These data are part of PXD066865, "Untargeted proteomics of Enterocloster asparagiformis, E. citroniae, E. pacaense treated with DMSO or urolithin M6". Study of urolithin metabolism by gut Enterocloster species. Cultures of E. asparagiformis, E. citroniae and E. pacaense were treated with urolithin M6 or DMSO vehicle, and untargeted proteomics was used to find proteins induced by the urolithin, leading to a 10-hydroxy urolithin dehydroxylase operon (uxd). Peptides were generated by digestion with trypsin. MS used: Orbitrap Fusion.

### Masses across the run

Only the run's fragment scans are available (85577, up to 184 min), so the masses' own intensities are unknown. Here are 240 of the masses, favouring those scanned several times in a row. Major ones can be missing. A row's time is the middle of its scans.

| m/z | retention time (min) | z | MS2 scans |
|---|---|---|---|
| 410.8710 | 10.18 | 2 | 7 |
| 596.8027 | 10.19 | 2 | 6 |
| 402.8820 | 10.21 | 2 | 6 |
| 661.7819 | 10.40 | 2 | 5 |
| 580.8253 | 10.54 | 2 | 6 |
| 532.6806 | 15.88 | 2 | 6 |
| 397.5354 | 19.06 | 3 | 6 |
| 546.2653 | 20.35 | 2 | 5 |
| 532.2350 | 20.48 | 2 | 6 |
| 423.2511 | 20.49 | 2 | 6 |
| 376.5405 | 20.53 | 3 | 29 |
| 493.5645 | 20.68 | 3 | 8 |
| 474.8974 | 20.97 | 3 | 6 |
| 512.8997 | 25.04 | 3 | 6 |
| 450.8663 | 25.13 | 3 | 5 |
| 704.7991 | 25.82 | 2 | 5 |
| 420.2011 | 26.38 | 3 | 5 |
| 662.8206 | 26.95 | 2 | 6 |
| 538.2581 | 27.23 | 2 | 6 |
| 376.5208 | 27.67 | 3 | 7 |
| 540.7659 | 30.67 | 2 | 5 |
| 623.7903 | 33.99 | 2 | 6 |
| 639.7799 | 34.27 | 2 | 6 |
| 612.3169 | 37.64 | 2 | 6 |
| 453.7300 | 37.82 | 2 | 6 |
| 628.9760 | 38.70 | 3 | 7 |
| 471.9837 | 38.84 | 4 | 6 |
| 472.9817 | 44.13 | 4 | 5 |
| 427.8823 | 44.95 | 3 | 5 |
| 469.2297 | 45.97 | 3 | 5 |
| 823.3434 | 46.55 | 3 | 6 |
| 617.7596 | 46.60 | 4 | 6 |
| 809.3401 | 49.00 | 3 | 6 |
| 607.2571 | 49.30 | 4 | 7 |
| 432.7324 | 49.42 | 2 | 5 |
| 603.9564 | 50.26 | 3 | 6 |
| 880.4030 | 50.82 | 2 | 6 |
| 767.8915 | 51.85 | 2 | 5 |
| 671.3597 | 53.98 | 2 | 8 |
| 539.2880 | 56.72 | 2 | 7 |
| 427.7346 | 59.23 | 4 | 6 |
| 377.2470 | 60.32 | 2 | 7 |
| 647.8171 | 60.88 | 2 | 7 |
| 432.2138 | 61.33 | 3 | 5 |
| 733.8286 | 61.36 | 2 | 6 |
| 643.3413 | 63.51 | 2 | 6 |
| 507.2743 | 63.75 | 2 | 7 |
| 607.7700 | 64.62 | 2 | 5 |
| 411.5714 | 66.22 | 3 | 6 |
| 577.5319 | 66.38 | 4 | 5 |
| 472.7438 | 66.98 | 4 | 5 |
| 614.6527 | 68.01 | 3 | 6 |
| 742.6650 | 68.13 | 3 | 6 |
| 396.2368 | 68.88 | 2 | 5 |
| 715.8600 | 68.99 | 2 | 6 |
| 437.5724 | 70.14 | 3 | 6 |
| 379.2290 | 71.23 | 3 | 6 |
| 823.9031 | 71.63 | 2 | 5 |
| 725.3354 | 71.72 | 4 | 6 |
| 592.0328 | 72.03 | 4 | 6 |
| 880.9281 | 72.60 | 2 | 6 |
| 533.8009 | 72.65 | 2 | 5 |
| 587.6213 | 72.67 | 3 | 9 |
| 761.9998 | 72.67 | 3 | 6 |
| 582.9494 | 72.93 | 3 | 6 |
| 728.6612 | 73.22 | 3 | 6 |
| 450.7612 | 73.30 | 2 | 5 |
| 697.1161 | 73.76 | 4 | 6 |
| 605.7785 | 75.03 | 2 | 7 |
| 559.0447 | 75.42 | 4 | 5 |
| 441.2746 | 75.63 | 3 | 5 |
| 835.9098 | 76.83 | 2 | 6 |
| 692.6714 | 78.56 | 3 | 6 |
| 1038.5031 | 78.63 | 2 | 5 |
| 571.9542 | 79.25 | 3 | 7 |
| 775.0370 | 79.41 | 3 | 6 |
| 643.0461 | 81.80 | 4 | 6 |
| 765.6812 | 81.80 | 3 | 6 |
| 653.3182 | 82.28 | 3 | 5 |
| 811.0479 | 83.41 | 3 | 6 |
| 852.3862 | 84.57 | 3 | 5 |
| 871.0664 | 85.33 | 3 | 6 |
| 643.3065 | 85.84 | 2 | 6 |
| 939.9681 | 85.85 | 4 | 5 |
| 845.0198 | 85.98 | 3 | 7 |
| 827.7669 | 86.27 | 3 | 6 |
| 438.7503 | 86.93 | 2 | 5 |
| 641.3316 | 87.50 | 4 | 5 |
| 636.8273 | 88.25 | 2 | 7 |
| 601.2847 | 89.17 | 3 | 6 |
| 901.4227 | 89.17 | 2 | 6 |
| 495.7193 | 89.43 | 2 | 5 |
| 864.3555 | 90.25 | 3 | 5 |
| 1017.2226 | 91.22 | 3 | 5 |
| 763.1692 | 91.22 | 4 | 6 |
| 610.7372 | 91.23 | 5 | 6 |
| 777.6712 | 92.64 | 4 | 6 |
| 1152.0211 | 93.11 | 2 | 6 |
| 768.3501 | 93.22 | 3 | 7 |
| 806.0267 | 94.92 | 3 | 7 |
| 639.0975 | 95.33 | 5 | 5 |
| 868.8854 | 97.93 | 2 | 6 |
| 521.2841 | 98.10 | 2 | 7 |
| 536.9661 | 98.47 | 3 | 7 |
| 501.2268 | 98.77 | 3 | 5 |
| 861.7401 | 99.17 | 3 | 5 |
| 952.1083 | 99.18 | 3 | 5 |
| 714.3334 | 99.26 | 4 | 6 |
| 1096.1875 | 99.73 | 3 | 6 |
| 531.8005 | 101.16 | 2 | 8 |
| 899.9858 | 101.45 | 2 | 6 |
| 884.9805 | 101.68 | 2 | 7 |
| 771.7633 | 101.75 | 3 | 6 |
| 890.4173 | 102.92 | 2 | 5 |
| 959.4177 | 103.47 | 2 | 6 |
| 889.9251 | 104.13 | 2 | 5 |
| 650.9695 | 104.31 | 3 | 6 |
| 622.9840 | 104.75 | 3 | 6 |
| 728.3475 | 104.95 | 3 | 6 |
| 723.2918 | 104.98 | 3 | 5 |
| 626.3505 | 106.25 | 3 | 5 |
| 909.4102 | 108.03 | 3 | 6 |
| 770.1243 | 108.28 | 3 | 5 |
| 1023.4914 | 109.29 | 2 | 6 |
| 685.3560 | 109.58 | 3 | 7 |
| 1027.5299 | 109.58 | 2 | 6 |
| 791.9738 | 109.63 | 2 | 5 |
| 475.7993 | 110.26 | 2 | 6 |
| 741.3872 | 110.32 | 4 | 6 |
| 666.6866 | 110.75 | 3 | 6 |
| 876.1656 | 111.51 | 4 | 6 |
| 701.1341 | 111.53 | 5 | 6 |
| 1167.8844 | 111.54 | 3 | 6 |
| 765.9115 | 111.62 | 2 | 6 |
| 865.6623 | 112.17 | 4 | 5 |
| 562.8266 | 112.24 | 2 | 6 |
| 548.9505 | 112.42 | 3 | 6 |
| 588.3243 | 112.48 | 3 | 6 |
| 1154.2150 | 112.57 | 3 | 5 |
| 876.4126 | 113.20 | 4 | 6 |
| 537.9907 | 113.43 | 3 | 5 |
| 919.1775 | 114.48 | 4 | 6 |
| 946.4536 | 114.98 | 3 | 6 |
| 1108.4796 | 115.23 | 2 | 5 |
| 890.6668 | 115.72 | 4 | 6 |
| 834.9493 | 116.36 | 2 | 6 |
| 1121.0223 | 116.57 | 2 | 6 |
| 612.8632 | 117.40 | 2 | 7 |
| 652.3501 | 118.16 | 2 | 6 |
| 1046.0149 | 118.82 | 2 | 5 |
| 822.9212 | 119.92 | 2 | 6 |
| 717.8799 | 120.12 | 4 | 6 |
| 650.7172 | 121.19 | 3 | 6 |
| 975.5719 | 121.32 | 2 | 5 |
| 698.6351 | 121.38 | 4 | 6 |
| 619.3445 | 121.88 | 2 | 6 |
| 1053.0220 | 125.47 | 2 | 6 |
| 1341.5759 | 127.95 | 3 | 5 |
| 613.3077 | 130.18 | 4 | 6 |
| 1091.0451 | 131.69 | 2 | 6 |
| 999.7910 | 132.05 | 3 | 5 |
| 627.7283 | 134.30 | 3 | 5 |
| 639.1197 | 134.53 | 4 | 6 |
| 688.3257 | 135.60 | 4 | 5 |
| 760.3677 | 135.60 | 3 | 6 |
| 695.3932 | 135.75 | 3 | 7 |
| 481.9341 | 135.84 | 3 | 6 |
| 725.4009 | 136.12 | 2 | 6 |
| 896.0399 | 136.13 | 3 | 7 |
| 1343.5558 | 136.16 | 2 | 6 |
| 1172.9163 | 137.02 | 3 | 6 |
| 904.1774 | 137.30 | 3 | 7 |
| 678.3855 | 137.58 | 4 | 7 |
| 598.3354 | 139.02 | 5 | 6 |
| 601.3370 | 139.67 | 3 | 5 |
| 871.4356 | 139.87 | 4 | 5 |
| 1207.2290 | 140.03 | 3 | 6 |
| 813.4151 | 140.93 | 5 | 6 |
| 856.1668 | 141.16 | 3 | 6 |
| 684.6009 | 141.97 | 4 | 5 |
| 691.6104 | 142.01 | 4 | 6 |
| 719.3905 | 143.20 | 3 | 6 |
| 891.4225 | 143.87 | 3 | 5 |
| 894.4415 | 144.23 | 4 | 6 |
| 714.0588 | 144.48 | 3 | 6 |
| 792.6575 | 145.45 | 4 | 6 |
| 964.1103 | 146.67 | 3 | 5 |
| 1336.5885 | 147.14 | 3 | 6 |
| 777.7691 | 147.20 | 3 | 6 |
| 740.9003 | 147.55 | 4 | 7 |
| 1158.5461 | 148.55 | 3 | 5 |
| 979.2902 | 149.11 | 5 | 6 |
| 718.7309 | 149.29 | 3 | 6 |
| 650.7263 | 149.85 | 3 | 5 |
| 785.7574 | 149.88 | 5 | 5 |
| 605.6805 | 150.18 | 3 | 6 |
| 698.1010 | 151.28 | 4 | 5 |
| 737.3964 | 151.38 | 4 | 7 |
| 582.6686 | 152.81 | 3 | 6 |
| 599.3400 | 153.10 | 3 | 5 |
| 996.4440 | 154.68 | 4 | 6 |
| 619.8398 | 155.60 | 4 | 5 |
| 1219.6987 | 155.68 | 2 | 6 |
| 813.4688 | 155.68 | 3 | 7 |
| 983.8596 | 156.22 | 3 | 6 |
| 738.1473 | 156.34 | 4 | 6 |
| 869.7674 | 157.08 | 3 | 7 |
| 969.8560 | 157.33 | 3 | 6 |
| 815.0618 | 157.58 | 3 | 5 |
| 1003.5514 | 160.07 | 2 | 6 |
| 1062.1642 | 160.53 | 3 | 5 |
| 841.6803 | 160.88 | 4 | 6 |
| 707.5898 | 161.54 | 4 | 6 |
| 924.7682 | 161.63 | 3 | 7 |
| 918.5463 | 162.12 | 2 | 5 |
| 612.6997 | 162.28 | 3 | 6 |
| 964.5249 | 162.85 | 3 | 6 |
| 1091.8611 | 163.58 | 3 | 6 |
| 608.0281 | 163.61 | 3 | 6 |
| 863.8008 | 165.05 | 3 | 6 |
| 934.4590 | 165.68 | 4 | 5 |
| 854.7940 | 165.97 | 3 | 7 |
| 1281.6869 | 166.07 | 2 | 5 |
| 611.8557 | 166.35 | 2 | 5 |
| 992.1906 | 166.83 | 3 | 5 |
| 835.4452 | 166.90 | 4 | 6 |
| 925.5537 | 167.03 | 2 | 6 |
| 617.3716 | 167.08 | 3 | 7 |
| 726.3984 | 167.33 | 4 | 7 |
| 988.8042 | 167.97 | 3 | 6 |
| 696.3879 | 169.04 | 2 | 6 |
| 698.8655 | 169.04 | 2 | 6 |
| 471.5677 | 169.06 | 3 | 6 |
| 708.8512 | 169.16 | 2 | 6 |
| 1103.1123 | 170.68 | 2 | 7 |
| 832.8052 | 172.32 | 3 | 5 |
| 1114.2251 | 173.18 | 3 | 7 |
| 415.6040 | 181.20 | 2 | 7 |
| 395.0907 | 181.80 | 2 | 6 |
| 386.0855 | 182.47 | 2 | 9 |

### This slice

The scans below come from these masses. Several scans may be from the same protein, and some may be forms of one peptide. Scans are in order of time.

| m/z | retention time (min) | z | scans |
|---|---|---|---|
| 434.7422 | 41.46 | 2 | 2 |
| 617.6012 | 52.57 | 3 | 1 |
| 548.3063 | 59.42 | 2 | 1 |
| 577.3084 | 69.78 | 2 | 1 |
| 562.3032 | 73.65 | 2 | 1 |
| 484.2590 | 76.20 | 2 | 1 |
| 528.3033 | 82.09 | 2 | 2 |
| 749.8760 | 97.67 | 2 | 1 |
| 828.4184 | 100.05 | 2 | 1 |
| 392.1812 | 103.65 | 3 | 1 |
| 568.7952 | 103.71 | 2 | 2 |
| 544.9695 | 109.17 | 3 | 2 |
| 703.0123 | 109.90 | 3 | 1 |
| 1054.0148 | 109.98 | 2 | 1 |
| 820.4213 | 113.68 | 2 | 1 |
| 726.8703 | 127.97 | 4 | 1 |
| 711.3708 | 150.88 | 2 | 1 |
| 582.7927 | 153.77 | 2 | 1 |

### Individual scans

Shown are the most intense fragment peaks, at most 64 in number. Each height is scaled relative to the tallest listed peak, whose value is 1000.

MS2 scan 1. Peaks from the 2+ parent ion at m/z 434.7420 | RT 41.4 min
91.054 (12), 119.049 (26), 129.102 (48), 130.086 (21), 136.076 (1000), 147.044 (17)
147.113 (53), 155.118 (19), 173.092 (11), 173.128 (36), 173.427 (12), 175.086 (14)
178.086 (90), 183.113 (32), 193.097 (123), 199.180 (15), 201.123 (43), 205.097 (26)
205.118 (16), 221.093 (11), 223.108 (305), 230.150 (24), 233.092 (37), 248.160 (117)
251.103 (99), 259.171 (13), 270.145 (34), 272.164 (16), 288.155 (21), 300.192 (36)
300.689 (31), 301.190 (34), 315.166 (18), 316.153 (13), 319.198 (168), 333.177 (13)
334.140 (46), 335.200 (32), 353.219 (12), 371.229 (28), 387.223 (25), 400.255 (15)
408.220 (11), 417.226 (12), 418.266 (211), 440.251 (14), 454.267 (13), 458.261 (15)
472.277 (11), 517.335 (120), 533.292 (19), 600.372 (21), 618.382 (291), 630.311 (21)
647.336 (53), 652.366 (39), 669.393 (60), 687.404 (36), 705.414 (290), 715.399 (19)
Peptide call: YSTVVATK 0.99
Source protein: Large ribosomal subunit protein uL4 (rplD, C0CVI5, [Clostridium] asparagiforme)
Identified fragments:
129.102	y1-H2O
130.086	y1-NH3
136.076	immonium Y
147.113	y1
173.092	internal-AT
201.123	y4-NH3^2+
223.108	a2
230.150	y2-H2O
233.092	b2-H2O
248.160	y2
251.103	b2
259.171	y5^2+
270.145	internal-STV-H2O
288.155	internal-STV
300.192	internal-TVV
300.689	y6-H2O^2+
301.190	y3-H2O
319.198	y3
334.140	b3-H2O
371.229	internal-TVVA
387.223	internal-STVV
400.255	y4-H2O
418.266	y4
517.335	y5
600.372	y6-H2O
618.382	y6
687.404	y7-H2O
705.414	y7

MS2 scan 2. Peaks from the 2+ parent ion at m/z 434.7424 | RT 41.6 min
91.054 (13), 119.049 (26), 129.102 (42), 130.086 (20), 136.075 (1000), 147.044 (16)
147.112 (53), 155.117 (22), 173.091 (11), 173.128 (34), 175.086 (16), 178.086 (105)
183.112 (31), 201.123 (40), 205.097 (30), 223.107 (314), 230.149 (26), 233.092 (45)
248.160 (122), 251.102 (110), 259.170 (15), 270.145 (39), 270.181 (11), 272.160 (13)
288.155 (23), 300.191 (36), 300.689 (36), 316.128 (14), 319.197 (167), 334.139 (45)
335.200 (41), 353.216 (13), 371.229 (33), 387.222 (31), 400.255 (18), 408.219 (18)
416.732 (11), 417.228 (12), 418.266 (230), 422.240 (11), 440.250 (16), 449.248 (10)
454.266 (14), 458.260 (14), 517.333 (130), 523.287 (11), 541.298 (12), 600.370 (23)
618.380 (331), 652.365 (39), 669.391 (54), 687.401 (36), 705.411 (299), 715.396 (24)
Same precursor as scan 1 and at about the same time. Recurring here: scan 1's y1, y2, y3, y4, y5, y5^2+, y6 and y7.
Peptide call: YSTVVATK 0.99
Source protein: Large ribosomal subunit protein uL4 (rplD, C0CVI5, [Clostridium] asparagiforme)
Identified fragments:
129.102	y1-H2O
130.086	y1-NH3
136.075	immonium Y
147.112	y1
173.091	internal-AT
201.123	y4-NH3^2+
223.107	a2
230.149	y2-H2O
233.092	b2-H2O
248.160	y2
251.102	b2
259.170	y5^2+
270.145	internal-STV-H2O
270.181	internal-VVA
272.160	internal-VAT
288.155	internal-STV
300.191	internal-TVV
300.689	y6-H2O^2+
319.197	y3
334.139	b3-H2O
371.229	internal-TVVA
387.222	internal-STVV
400.255	y4-H2O
418.266	y4
517.333	y5
600.370	y6-H2O
618.380	y6
687.401	y7-H2O
705.411	y7

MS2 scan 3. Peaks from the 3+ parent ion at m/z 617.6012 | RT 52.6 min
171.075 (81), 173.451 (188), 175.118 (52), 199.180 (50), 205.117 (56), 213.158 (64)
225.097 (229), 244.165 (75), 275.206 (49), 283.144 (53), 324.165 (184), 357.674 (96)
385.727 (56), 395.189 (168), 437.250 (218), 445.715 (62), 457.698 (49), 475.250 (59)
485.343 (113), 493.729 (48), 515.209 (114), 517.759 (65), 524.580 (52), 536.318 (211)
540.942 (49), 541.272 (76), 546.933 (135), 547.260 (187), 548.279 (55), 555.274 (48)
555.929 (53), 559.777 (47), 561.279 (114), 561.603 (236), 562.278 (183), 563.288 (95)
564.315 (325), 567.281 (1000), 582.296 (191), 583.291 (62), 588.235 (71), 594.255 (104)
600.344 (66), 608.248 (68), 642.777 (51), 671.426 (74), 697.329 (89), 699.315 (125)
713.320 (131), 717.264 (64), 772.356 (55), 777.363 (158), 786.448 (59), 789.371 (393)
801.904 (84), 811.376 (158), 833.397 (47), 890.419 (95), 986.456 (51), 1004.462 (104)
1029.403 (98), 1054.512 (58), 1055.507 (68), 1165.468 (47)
Peptide call: not identified

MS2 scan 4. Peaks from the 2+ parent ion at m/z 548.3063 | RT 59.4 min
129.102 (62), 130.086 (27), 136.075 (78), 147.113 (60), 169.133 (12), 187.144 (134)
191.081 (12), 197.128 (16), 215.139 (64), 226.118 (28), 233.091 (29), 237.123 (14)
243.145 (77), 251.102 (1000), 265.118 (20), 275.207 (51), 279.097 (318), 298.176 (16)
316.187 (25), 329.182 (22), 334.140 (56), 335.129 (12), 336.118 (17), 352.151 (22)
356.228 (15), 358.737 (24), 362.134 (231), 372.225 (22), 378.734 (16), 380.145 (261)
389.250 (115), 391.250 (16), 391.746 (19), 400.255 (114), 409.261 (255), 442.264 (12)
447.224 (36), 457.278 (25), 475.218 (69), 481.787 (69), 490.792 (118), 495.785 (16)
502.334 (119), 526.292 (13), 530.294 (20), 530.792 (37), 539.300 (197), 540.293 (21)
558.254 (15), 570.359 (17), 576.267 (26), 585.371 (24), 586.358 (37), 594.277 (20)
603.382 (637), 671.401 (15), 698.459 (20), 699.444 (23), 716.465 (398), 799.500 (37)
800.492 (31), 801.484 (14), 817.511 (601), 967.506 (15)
Peptide call: DYTITLNKK 0.99
Source protein: Large ribosomal subunit protein uL4 (rplD, C0CVI5, [Clostridium] asparagiforme)
Identified fragments:
129.102	y1-H2O
130.086	y1-NH3
136.075	immonium Y
147.113	y1
187.144	internal-TI-CO
197.128	internal-TI-H2O
215.139	internal-TI
237.123	internal-YT-CO
243.145	internal-NK
251.102	a2
265.118	internal-YT
275.207	y2
279.097	b2
298.176	internal-TIT-H2O
316.187	internal-TIT
329.182	internal-TLN
352.151	a3
356.228	internal-LNK
358.737	y6^2+
362.134	b3-H2O
372.225	y3-NH3
380.145	b3
389.250	y3
400.255	y7-H2O^2+
409.261	y7^2+
442.264	internal-ITLN
457.278	internal-TLNK
475.218	b4-H2O
481.787	y8-H2O^2+
490.792	y8^2+
502.334	y4
539.300	p-H2O^2+
576.267	b5-H2O
585.371	y5-H2O
586.358	y5-NH3
594.277	b5
603.382	y5
698.459	y6-H2O
699.444	y6-NH3
716.465	y6
799.500	y7-H2O
800.492	y7-NH3
817.511	y7

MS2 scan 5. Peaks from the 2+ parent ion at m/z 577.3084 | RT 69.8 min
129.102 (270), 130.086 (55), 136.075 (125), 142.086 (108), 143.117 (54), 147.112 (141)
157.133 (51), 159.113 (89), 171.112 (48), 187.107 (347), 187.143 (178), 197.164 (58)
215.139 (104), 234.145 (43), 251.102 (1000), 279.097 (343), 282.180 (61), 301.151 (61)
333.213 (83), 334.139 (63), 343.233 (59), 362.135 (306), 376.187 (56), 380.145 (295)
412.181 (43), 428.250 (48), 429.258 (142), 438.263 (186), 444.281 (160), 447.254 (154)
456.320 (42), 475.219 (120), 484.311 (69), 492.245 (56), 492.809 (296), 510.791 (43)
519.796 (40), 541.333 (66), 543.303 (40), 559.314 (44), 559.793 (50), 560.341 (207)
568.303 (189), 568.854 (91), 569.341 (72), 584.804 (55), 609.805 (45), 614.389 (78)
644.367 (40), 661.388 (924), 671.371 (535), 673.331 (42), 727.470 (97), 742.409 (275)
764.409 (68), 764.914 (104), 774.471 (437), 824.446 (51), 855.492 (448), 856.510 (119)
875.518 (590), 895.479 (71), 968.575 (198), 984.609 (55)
Relative to scan 4, this peptide measures about 58.00 Da heavier. Recurring here: that scan's b2, b3 and y1. Moved by the same mass: scan 4's y2 to 333.213, y3 to 447.254, y4 to 560.341, y5 to 661.388, y6 to 774.471.
Peptide call: DYTITLNK(+58.01)K 0.75
Source protein: Large ribosomal subunit protein uL4 (rplD, C0CVI5, [Clostridium] asparagiforme), if the peptide is right
Identified fragments:
129.102	y1-H2O
130.086	y1-NH3
136.075	immonium Y
147.112	y1
187.143	internal-TI-CO
215.139	internal-TI
251.102	a2
279.097	b2
301.151	internal-NK(+58.01)
333.213	y2
362.135	b3-H2O
380.145	b3
429.258	y7-H2O^2+
438.263	y7^2+
447.254	y3
475.219	b4-H2O
510.791	y8-H2O^2+
519.796	y8^2+
560.341	y4
568.303	p-H2O^2+
644.367	y5-NH3
661.388	y5
774.471	y6
875.518	y7

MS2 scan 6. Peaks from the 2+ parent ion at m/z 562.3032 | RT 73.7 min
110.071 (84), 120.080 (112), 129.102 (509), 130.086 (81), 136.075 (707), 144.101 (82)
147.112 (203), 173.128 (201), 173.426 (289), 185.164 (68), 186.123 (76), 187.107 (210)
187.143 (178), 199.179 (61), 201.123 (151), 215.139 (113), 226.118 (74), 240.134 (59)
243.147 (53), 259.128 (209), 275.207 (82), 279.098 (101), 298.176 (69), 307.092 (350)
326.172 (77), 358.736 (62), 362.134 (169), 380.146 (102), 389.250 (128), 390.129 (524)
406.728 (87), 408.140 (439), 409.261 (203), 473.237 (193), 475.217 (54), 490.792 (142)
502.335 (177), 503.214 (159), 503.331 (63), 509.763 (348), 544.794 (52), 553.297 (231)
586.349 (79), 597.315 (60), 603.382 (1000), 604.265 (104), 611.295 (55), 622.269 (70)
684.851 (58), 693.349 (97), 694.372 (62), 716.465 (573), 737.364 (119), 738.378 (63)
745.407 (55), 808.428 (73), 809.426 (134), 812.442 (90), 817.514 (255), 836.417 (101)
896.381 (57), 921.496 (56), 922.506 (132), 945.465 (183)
Against scan 4, the neutral mass is about 27.99 Da heavier. The peaks in common include scan 4's y3, y4, y5, y6, y6^2+, y7, y7^2+ and y8^2+. Moved by the same mass: that scan's b2 to 307.092, b3 to 408.140, b5 to 622.269.
Peptide call: (+27.99)-DYTITLNKK 0.90
Source protein: Large ribosomal subunit protein uL4 (rplD, C0CVI5, [Clostridium] asparagiforme)
Identified fragments:
129.102	y1-H2O
130.086	y1-NH3
136.075	immonium Y
147.112	y1
187.143	internal-TI-CO
215.139	internal-TI
243.147	internal-NK
275.207	y2
279.098	a2
307.092	b2
358.736	y6^2+
380.146	a3
389.250	y3
390.129	b3-H2O
408.140	b3
409.261	y7^2+
490.792	y8^2+
502.335	y4
503.214	b4-H2O
553.297	p-H2O^2+
586.349	y5-NH3
603.382	y5
604.265	b5-H2O
622.269	b5
716.465	y6
817.514	y7

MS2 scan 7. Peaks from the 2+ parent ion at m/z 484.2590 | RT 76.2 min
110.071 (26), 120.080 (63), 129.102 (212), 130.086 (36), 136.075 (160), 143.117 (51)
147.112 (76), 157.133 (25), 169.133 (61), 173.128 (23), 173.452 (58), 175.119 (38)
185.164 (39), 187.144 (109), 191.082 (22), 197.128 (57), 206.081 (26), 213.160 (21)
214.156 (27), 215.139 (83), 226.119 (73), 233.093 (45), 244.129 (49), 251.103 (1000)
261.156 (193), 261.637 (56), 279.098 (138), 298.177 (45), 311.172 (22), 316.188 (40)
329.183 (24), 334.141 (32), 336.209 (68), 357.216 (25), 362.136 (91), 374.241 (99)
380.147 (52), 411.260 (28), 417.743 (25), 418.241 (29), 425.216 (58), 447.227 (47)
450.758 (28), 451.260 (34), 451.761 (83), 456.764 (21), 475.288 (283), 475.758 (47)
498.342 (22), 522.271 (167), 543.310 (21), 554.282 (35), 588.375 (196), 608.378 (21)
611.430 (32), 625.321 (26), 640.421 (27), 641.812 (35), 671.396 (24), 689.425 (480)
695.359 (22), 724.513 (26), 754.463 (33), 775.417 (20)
Against scan 4, this peptide measures about 128.09 Da lighter. Shared peaks include that scan's b2, b3 and y1. Moved by the same mass: scan 4's y3 to 261.156 (y2 here), y4 to 374.241 (y3 here), y5 to 475.288 (y4 here), y6 to 588.375 (y5 here), y7 to 689.425 (y6 here).
Peptide call: DYTITLNK 0.99
Source protein: Large ribosomal subunit protein uL4 (rplD, C0CVI5, [Clostridium] asparagiforme)
Identified fragments:
129.102	y1-H2O
130.086	y1-NH3
136.075	immonium Y
147.112	y1
187.144	internal-TI-CO
197.128	internal-TI-H2O
215.139	internal-TI
244.129	y2-NH3
251.103	a2
261.156	y2
279.098	b2
298.177	internal-TIT-H2O
311.172	internal-TLN-H2O
316.188	internal-TIT
329.183	internal-TLN
336.209	y6-H2O^2+
357.216	y3-NH3
362.136	b3-H2O
374.241	y3
380.147	b3
417.743	y7-H2O^2+
475.288	y4
588.375	y5
689.425	y6

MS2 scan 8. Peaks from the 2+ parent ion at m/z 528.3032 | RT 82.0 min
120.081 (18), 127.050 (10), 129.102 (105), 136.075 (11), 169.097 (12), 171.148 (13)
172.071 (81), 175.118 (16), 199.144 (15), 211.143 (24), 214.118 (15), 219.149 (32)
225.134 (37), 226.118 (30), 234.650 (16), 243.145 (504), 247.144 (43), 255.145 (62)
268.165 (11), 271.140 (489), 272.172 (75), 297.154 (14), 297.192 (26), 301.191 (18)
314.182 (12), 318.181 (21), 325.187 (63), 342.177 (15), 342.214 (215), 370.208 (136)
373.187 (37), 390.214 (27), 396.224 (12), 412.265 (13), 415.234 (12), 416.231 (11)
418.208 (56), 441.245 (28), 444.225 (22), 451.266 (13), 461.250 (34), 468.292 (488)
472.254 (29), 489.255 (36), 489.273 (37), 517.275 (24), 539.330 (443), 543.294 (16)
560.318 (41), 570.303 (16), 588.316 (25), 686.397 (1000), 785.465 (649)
Peptide call: GGGVVFAPVPR 0.99
Source protein: Large ribosomal subunit protein uL4 (rplD, C0CVI5, [Clostridium] asparagiforme)
Identified fragments:
120.081	immonium F
169.097	internal-AP
171.148	internal-VV-CO
172.071	b3
175.118	y1
199.144	internal-VV
214.118	internal-GGV
219.149	internal-VF-CO
243.145	a4
247.144	internal-VF
255.145	y2-NH3
268.165	internal-APV
271.140	b4
272.172	y2
318.181	internal-VFA
342.214	a5
370.208	b5
415.234	internal-VFAP
451.266	y4-NH3
468.292	y4
517.275	b6
539.330	y5
560.318	a7
570.303	b7-H2O
588.316	b7
686.397	y6
785.465	y7

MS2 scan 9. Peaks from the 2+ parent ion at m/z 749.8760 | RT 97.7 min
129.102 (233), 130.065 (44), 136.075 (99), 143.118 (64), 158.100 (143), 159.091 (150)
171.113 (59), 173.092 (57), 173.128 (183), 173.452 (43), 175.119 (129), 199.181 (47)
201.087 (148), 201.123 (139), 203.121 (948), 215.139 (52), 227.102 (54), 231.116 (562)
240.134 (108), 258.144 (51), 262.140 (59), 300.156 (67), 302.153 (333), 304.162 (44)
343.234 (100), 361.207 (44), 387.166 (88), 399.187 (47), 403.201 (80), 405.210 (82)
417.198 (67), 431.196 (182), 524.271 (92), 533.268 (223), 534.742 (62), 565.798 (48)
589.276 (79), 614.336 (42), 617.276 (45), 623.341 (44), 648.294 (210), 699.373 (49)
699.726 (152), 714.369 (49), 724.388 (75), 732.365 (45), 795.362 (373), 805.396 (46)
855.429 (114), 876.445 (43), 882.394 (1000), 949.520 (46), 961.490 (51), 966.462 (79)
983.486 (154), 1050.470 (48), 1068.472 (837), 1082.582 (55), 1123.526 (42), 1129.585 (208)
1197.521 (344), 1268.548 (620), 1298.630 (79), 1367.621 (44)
Peptide call: SLTDVQMTVYVDK 0.99
Source protein: Zinc-ribbon domain-containing protein (ABID13_002688, A0AA41FLN2, Enterocloster citroniae)
Identified fragments:
129.102	y1-H2O
136.075	immonium Y
173.128	a2
201.123	b2
262.140	y2
361.207	y3
399.187	b4-H2O
417.198	b4
524.271	y4
533.268	y9-NH3^2+
623.341	y5
724.388	y6
855.429	y7
966.462	y8-NH3
983.486	y8
1298.630	y11

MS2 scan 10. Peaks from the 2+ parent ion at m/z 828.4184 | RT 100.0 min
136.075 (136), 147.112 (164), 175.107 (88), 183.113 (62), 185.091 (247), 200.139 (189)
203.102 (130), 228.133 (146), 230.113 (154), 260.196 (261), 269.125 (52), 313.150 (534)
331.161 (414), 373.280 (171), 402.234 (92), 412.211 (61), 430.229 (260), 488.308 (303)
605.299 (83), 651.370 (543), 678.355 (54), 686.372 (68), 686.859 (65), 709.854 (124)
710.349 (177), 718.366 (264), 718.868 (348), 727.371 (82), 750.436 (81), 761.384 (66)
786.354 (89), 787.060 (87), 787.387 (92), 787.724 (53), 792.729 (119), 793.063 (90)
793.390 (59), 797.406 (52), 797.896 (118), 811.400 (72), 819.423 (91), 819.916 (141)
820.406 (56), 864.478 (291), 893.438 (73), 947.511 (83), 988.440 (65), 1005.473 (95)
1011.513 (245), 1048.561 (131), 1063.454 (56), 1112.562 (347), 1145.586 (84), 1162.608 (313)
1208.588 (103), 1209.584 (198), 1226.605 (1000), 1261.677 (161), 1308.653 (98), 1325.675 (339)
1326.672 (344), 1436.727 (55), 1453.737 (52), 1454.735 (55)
Peptide call: TTQVNTM(+15.99)NVYDILK 0.99
Source protein: Large ribosomal subunit protein uL4 (rplD, C0CVI5, [Clostridium] asparagiforme)
Identified fragments:
136.075	immonium Y
147.112	y1
175.107	a2
185.091	b2-H2O
200.139	internal-QV-CO
203.102	b2
228.133	internal-QV
230.113	internal-TQ
260.196	y2
313.150	b3-H2O
331.161	b3
373.280	y3
402.234	a4
430.229	b4
488.308	y4
605.299	y10-NH3^2+
651.370	y5
718.366	y12-H2O^2+
718.868	y12-H2O^2+ M+1
727.371	y12^2+
750.436	y6
864.478	y7
947.511	y8-CH4SO
988.440	b9-NH3
1005.473	b9
1011.513	y8
1048.561	y9-CH4SO
1112.562	y9
1162.608	y10-CH4SO
1208.588	y10-H2O
1209.584	y10-NH3
1226.605	y10
1261.677	y11-CH4SO
1308.653	y11-NH3
1325.675	y11
1326.672	y11 M+1
1453.737	y12
1454.735	y12 M+1

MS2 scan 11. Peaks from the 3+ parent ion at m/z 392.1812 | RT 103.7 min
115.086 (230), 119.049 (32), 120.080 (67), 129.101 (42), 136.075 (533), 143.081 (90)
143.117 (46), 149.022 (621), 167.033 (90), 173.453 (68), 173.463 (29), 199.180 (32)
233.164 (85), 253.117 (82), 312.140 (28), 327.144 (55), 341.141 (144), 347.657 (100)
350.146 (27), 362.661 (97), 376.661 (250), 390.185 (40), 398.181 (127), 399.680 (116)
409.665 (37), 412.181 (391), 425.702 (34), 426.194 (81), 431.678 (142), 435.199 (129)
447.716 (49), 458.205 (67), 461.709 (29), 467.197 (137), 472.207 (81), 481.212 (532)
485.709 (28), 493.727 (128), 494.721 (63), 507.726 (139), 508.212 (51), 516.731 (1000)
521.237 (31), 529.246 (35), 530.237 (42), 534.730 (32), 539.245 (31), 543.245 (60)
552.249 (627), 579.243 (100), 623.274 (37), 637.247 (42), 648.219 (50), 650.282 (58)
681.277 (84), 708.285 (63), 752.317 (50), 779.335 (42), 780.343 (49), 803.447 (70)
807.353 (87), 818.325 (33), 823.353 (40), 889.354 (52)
Peptide call: AAVATIEEVYA + a calcium ion in place of two protons (+37.947 Da) (site open) 0.40
Source protein: Large ribosomal subunit protein uL4 (rplD, C0CVI5, [Clostridium] asparagiforme), if the peptide is right
Identified fragments:
115.086	a2
136.075	immonium Y
143.081	b2
253.117	y2
648.219	y5
823.353	b8

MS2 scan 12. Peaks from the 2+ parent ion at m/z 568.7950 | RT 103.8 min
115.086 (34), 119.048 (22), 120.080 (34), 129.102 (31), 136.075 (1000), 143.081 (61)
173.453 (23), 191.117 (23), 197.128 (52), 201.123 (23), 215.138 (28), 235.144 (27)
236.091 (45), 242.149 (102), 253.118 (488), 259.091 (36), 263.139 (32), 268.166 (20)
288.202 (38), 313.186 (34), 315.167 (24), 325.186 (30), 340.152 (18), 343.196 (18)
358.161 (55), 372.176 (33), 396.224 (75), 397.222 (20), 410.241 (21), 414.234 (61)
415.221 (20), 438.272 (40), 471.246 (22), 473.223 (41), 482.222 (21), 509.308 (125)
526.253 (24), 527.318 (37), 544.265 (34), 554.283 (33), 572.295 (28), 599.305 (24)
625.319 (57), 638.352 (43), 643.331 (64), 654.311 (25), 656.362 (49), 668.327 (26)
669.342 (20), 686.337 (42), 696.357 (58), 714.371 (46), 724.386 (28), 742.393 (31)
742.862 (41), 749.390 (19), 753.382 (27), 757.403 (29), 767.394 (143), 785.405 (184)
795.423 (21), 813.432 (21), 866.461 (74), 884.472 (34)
Peptide call: AAVATIEEVYA 0.99
Source protein: Large ribosomal subunit protein uL4 (rplD, C0CVI5, [Clostridium] asparagiforme)
Identified fragments:
115.086	a2
136.075	immonium Y
143.081	b2
197.128	internal-TI-H2O
215.138	internal-TI
235.144	internal-VY-CO
242.149	b3
253.118	y2
259.091	internal-EE
263.139	internal-VY
313.186	b4
340.152	internal-EEV-H2O
343.196	internal-AVAT
358.161	internal-EEV
372.176	internal-IEE
396.224	b5-H2O
414.234	b5
415.221	internal-ATIE
471.246	internal-IEEV
473.223	internal-TIEE
509.308	b6-H2O
527.318	b6
638.352	b7-H2O
656.362	b7
757.403	a8
767.394	b8-H2O
785.405	b8
866.461	b9-H2O
884.472	b9

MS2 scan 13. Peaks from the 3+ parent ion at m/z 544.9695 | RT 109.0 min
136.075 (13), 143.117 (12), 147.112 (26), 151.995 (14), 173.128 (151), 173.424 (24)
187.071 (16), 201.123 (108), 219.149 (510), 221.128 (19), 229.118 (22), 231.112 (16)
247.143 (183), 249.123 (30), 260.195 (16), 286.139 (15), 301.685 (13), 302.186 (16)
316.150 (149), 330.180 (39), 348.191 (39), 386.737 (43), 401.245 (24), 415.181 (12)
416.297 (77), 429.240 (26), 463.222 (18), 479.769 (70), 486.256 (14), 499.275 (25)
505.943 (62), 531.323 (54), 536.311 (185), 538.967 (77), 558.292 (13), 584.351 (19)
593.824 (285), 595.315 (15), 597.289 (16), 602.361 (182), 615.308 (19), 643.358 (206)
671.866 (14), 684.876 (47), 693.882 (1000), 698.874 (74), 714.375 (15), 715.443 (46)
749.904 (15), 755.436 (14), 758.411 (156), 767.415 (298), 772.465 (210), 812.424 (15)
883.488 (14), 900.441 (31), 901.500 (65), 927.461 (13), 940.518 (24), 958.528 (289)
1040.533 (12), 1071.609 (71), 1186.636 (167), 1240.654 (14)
Peptide call: VFTVDLGEGLADRIK 0.99
Source protein: Zinc-ribbon domain-containing protein (ABID13_002688, A0AA41FLN2, Enterocloster citroniae)
Identified fragments:
147.112	y1
173.128	internal-TV-CO
187.071	internal-GE
201.123	internal-TV
219.149	a2
221.128	internal-FT-CO
229.118	internal-DL
231.112	internal-FT-H2O
247.143	b2
249.123	internal-FT
260.195	y2
286.139	internal-DLG
301.685	y5^2+
316.150	internal-TVD
330.180	b3-H2O
348.191	b3
386.737	y7^2+
415.181	internal-DLGE
416.297	y3
429.240	y12^3+
479.769	y9^2+
531.323	y4
536.311	y10^2+
538.967	p-H2O^3+
584.351	y5-H2O
593.824	y11^2+
602.361	y5
643.358	y12^2+
684.876	y13-H2O^2+
693.882	y13^2+
714.375	b7-H2O
715.443	y6
755.436	y7-NH3
758.411	y14-H2O^2+
767.415	y14^2+
772.465	y7
900.441	b9-H2O
901.500	y8
940.518	y9-H2O
958.528	y9
1071.609	y10
1186.636	y11

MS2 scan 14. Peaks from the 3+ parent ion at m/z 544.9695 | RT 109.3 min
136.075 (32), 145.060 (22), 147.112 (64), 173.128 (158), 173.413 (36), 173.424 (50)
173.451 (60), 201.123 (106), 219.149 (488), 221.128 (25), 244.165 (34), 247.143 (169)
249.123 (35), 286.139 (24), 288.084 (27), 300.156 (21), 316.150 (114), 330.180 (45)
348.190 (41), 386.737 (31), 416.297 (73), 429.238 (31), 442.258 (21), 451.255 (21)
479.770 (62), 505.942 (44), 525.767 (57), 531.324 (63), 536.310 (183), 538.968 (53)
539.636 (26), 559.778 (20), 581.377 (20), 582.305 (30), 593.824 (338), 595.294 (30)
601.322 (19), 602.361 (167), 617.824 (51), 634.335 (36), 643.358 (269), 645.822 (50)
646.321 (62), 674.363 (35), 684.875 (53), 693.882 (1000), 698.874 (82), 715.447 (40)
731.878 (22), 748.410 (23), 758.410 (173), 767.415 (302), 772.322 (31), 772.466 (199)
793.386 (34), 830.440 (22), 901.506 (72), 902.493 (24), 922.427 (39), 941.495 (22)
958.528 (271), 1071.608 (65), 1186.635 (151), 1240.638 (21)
Same precursor as scan 13 and at about the same time. Shared peaks include that scan's y10, y10^2+, y11, y11^2+, y12^2+, y12^3+, y13^2+ and y14^2+.
Peptide call: VFTVDLGEGLADRIK 0.99
Source protein: Zinc-ribbon domain-containing protein (ABID13_002688, A0AA41FLN2, Enterocloster citroniae)
Identified fragments:
147.112	y1
173.128	internal-TV-CO
201.123	internal-TV
219.149	a2
221.128	internal-FT-CO
247.143	b2
249.123	internal-FT
286.139	internal-DLG
300.156	internal-LGE
316.150	internal-TVD
330.180	b3-H2O
348.190	b3
386.737	y7^2+
416.297	y3
429.238	y12^3+
451.255	y8^2+
479.770	y9^2+
531.324	y4
536.310	y10^2+
538.968	p-H2O^3+
593.824	y11^2+
602.361	y5
643.358	y12^2+
684.875	y13-H2O^2+
693.882	y13^2+
715.447	y6
758.410	y14-H2O^2+
767.415	y14^2+
772.466	y7
901.506	y8
941.495	y9-NH3
958.528	y9
1071.608	y10
1186.635	y11

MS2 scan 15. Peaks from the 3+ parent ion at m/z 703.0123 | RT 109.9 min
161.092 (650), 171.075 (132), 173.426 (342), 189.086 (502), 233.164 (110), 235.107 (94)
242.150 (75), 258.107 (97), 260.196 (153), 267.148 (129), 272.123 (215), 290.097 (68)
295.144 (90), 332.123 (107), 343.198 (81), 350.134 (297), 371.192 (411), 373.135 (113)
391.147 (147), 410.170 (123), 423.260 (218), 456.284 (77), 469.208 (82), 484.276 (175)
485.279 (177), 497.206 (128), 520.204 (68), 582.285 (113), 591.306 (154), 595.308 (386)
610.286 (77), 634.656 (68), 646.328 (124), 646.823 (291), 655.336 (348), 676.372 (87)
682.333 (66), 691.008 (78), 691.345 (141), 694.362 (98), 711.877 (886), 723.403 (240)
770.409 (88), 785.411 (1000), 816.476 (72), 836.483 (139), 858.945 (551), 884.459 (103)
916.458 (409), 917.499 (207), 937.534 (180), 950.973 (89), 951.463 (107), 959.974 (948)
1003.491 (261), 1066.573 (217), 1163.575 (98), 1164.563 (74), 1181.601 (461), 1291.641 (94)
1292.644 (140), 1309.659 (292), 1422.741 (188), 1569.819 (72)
Peptide call: TSSDFFLQDETLKGDYLK 0.99
Source protein: Zinc-ribbon domain-containing protein (ABID13_002688, A0AA41FLN2, Enterocloster citroniae)
Identified fragments:
161.092	a2
171.075	b2-H2O
189.086	b2
242.150	internal-LQ
258.107	b3-H2O
260.196	y2
267.148	internal-FF-CO
290.097	internal-SSD
295.144	internal-FF
332.123	internal-SDF-H2O
350.134	internal-SDF
373.135	b4-H2O
391.147	b4
410.170	internal-DFF
423.260	y3
497.206	internal-SDFF
520.204	b5-H2O
591.306	y10^2+
595.308	y5
646.328	y11-H2O^2+
646.823	y11-NH3^2+
655.336	y11^2+
711.877	y12^2+
723.403	y6
785.411	y13^2+
836.483	y7
858.945	y14^2+
916.458	y15^2+
937.534	y8
950.973	y16-H2O^2+
951.463	y16-NH3^2+
959.974	y16^2+
1003.491	y17^2+
1066.573	y9
1181.601	y10
1291.641	y11-H2O
1292.644	y11-NH3
1309.659	y11
1422.741	y12
1569.819	y13

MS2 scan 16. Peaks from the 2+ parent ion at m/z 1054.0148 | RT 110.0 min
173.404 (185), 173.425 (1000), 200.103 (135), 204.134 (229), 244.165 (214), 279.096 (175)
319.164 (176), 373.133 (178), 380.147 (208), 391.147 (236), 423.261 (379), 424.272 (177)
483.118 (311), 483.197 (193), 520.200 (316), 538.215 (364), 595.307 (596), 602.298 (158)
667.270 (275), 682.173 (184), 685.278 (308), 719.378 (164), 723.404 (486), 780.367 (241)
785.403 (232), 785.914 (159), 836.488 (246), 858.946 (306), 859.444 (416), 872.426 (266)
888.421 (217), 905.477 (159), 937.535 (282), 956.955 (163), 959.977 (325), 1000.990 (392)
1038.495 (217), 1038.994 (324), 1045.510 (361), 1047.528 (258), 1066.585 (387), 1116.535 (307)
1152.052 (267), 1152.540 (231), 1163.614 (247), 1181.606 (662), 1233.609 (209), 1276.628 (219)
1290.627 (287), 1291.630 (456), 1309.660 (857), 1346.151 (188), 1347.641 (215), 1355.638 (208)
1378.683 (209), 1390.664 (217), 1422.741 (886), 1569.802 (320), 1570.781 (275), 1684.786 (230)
Same neutral mass as scan 15, in a different charge state and at about the same time. Recurring here: scan 15's y9, y10, y11, y12, y13, y13^2+, y14^2+ and y16^2+.
Peptide call: TSSDFFLQDETLKGDYLK 0.99
Source protein: Zinc-ribbon domain-containing protein (ABID13_002688, A0AA41FLN2, Enterocloster citroniae)
Identified fragments:
279.096	internal-DY
373.133	b4-H2O
391.147	b4
423.261	y3
520.200	b5-H2O
538.215	b5
595.307	y5
667.270	b6-H2O
685.278	b6
723.404	y6
780.367	b7-H2O
785.403	y13^2+
836.488	y7
858.946	y14^2+
859.444	y14^2+ M+1
937.535	y8
959.977	y16^2+
1045.510	p-NH3^2+
1066.585	y9
1181.606	y10
1309.660	y11
1422.741	y12
1569.802	y13
1684.786	b15

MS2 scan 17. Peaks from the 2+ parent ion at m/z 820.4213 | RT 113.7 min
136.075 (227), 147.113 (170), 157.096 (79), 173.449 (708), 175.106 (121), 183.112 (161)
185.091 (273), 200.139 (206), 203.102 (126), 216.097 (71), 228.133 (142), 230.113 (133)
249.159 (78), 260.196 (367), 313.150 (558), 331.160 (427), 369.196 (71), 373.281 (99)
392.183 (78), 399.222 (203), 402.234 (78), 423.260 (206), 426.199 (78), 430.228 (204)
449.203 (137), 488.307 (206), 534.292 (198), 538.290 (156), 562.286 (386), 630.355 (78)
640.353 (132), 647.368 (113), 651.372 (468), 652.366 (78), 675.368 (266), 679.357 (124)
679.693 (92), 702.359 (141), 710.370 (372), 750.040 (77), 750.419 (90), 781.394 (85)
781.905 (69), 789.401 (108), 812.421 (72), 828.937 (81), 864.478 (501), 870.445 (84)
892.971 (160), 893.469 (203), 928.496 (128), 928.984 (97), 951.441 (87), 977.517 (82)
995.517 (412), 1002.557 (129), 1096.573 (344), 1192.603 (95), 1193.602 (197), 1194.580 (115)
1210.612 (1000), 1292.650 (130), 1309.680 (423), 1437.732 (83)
Compared with scan 10, the neutral mass is about 15.99 Da lighter. The peaks in common include scan 10's b3, b4, y1, y2, y3, y4, y5 and y7. Moved by the same mass: that scan's y8 to 995.517, y9 to 1096.573, y10 to 1210.612, y11 to 1309.680, y12 to 1437.732.
Peptide call: TTQVNTMNVYDILK 0.99
Source protein: Large ribosomal subunit protein uL4 (rplD, C0CVI5, [Clostridium] asparagiforme)
Identified fragments:
136.075	immonium Y
147.113	y1
175.106	a2
185.091	b2-H2O
200.139	internal-QV-CO
203.102	b2
216.097	internal-NT
228.133	internal-QV
230.113	internal-TQ
260.196	y2
313.150	b3-H2O
331.160	b3
373.281	y3
392.183	internal-YDI
402.234	a4
430.228	b4
488.307	y4
651.372	y5
710.370	y12-H2O^2+
864.478	y7
977.517	y8-H2O
995.517	y8
1096.573	y9
1192.603	y10-H2O
1210.612	y10
1292.650	y11-NH3
1309.680	y11
1437.732	y12

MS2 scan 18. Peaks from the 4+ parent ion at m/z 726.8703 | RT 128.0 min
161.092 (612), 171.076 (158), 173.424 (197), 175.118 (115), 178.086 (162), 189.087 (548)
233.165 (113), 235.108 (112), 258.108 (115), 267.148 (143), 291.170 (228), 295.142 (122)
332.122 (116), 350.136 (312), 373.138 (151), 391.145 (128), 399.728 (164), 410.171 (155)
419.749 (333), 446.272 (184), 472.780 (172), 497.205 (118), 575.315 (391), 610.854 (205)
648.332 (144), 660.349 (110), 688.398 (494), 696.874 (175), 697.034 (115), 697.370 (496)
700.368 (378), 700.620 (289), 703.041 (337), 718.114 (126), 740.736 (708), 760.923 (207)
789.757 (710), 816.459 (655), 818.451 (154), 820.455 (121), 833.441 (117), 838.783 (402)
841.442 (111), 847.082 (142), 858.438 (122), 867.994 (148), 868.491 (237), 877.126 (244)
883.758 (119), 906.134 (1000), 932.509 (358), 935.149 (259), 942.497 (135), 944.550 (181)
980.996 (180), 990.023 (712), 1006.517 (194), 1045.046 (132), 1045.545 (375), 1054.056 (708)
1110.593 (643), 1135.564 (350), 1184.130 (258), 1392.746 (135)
Relative to scan 15, this peptide measures about 797.44 Da heavier. The peaks in common include that scan's b2 and b4. Shifted by that mass, divided by the ion's charge: that scan's y5 to 1392.746 (y12 here), y10^2+ to 990.023 (y17^2+ here), y11^2+ to 1054.056 (y18^2+ here), y12^2+ to 1110.593 (y19^2+ here), y13^2+ to 1184.130 (y20^2+ here).
Peptide call: TSSDFFLQDETLKGDYLKQLEATVR 0.99
Source protein: Zinc-ribbon domain-containing protein (ABID13_002688, A0AA41FLN2, Enterocloster citroniae)
Identified fragments:
161.092	a2
171.076	b2-H2O
175.118	y1
189.087	b2
258.108	b3-H2O
267.148	internal-FF-CO
295.142	internal-FF
332.122	internal-SDF-H2O
350.136	internal-SDF
373.138	b4-H2O
391.145	b4
399.728	y7-H2O^2+
410.171	internal-DFF
446.272	y4
472.780	y8^2+
497.205	internal-SDFF
575.315	y5
610.854	y10^2+
660.349	y17^3+
688.398	y6
696.874	y12^2+
703.041	y18^3+
740.736	y19^3+
760.923	y13^2+
789.757	y20^3+
816.459	y7
838.783	y21^3+
867.994	y15^2+
868.491	y15^2+ M+1
877.126	y22^3+
906.134	y23^3+
932.509	y16^2+
935.149	y24^3+
944.550	y8
990.023	y17^2+
1045.046	y18-H2O^2+
1045.545	y18-NH3^2+
1054.056	y18^2+
1110.593	y19^2+
1184.130	y20^2+
1392.746	y12

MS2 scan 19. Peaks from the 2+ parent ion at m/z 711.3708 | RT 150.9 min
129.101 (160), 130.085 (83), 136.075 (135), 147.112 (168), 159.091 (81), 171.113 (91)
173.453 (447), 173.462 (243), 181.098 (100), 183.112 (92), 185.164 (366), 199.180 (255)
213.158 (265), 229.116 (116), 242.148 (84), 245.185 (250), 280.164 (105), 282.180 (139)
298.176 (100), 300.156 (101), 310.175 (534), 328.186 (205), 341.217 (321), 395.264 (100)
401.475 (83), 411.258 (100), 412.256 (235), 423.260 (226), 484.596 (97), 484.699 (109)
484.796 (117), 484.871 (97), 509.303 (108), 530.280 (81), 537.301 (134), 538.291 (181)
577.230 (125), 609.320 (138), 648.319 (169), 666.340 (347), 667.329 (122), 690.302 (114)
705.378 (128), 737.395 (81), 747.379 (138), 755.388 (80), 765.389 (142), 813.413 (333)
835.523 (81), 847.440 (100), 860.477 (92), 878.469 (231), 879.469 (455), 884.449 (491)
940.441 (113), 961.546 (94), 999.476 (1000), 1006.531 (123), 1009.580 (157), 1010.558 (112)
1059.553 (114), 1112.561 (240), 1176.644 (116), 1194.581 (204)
Peptide call: (-17.03)-QVVIDAFENIYK 0.99
Source protein: Zinc-ribbon domain-containing protein (ABID13_002688, A0AA41FLN2, Enterocloster citroniae)
Identified fragments:
129.101	y1-H2O
130.085	y1-NH3
136.075	immonium Y
147.112	y1
183.112	a2
282.180	a3
300.156	internal-IDA
310.175	b3
328.186	internal-VID
395.264	a4
423.260	b4
537.301	y4
538.291	b5
609.320	b6
666.340	y5
813.413	y6
884.449	y7
999.476	b9
1112.561	b10
Apparently also in the isolation window: VIQAPPSWPTVIL/2 at m/z 710.91, with b2 213.158, y2 245.185, b3 341.217, b4 412.256, b5 509.303, b8 879.469, b11 1176.644

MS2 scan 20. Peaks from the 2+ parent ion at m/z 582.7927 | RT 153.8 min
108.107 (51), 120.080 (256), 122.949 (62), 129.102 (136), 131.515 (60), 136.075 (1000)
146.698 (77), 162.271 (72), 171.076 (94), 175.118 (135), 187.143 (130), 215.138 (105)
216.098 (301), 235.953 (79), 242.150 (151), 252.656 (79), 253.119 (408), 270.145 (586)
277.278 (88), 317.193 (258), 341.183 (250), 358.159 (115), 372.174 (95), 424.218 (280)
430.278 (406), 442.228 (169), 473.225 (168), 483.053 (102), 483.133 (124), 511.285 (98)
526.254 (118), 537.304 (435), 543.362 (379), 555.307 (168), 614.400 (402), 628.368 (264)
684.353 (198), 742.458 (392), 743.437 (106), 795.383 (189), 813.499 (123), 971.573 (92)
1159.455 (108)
Against scan 12, the neutral mass is about 28.00 Da heavier. Shared peaks include that scan's y2. Shifted by that mass: scan 12's b2 to 171.076, b3 to 270.145, b4 to 341.183, b5 to 442.228, b6 to 555.307.
Peptide call: (+27.99)-AAVATIEEVYA 0.85
Source protein: Large ribosomal subunit protein uL4 (rplD, C0CVI5, [Clostridium] asparagiforme)
Identified fragments:
136.075	immonium Y
171.076	b2
187.143	internal-TI-CO
215.138	internal-TI
242.150	a3
253.119	y2
270.145	b3
341.183	b4
358.159	internal-EEV
372.174	internal-IEE
424.218	b5-H2O
442.228	b5
473.225	internal-TIEE
537.304	b6-H2O
555.307	b6
684.353	b7
795.383	b8-H2O

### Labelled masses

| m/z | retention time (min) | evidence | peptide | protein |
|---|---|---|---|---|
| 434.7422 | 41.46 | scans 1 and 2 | YSTVVATK | rplD |
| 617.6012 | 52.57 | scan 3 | unknown | - |
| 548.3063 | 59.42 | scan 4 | DYTITLNKK | rplD |
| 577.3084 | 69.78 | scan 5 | DYTITLNK(+58.01)K (uncertain) | rplD, if the peptide is right |
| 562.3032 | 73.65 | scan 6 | (+27.99)-DYTITLNKK | rplD |
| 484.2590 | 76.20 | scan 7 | DYTITLNK | rplD |
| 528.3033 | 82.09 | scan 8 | GGGVVFAPVPR | rplD |
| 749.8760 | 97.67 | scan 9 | SLTDVQMTVYVDK | Zinc-ribbon domain-containing protein (A0AA41FLN2) |
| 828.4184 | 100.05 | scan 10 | TTQVNTM(+15.99)NVYDILK | rplD |
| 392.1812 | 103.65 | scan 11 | AAVATIEEVYA with a calcium ion in place of two protons (+37.947 Da) (unlocalised) (only a guess) | rplD, if the peptide is right |
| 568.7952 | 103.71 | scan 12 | AAVATIEEVYA | rplD |
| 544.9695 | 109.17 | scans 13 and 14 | VFTVDLGEGLADRIK | Zinc-ribbon domain-containing protein (A0AA41FLN2) |
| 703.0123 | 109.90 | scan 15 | TSSDFFLQDETLKGDYLK | Zinc-ribbon domain-containing protein (A0AA41FLN2) |
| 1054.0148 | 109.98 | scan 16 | TSSDFFLQDETLKGDYLK | Zinc-ribbon domain-containing protein (A0AA41FLN2) |
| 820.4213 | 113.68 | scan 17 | TTQVNTMNVYDILK | rplD |
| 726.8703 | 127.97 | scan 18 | TSSDFFLQDETLKGDYLKQLEATVR | Zinc-ribbon domain-containing protein (A0AA41FLN2) |
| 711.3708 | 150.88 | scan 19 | (-17.03)-QVVIDAFENIYK | Zinc-ribbon domain-containing protein (A0AA41FLN2) |
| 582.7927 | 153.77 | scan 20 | (+27.99)-AAVATIEEVYA | rplD |

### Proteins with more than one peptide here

- Scans 1, 2, 4, 6, 7, 8, 10, 12, 17 and 20: 6 peptides of Large ribosomal subunit protein uL4 (rplD, C0CVI5, [Clostridium] asparagiforme). These scans cover residues 85-104 and 174-206 of its 206 residues. Scans 5 and 11 may belong here too.
- Scans 9, 13, 14, 15, 16, 18 and 19: 5 peptides of Zinc-ribbon domain-containing protein (ABID13_002688, A0AA41FLN2, Enterocloster citroniae). These scans cover residues 146-157, 255-269, 370-394 and 436-448 of its 656 residues.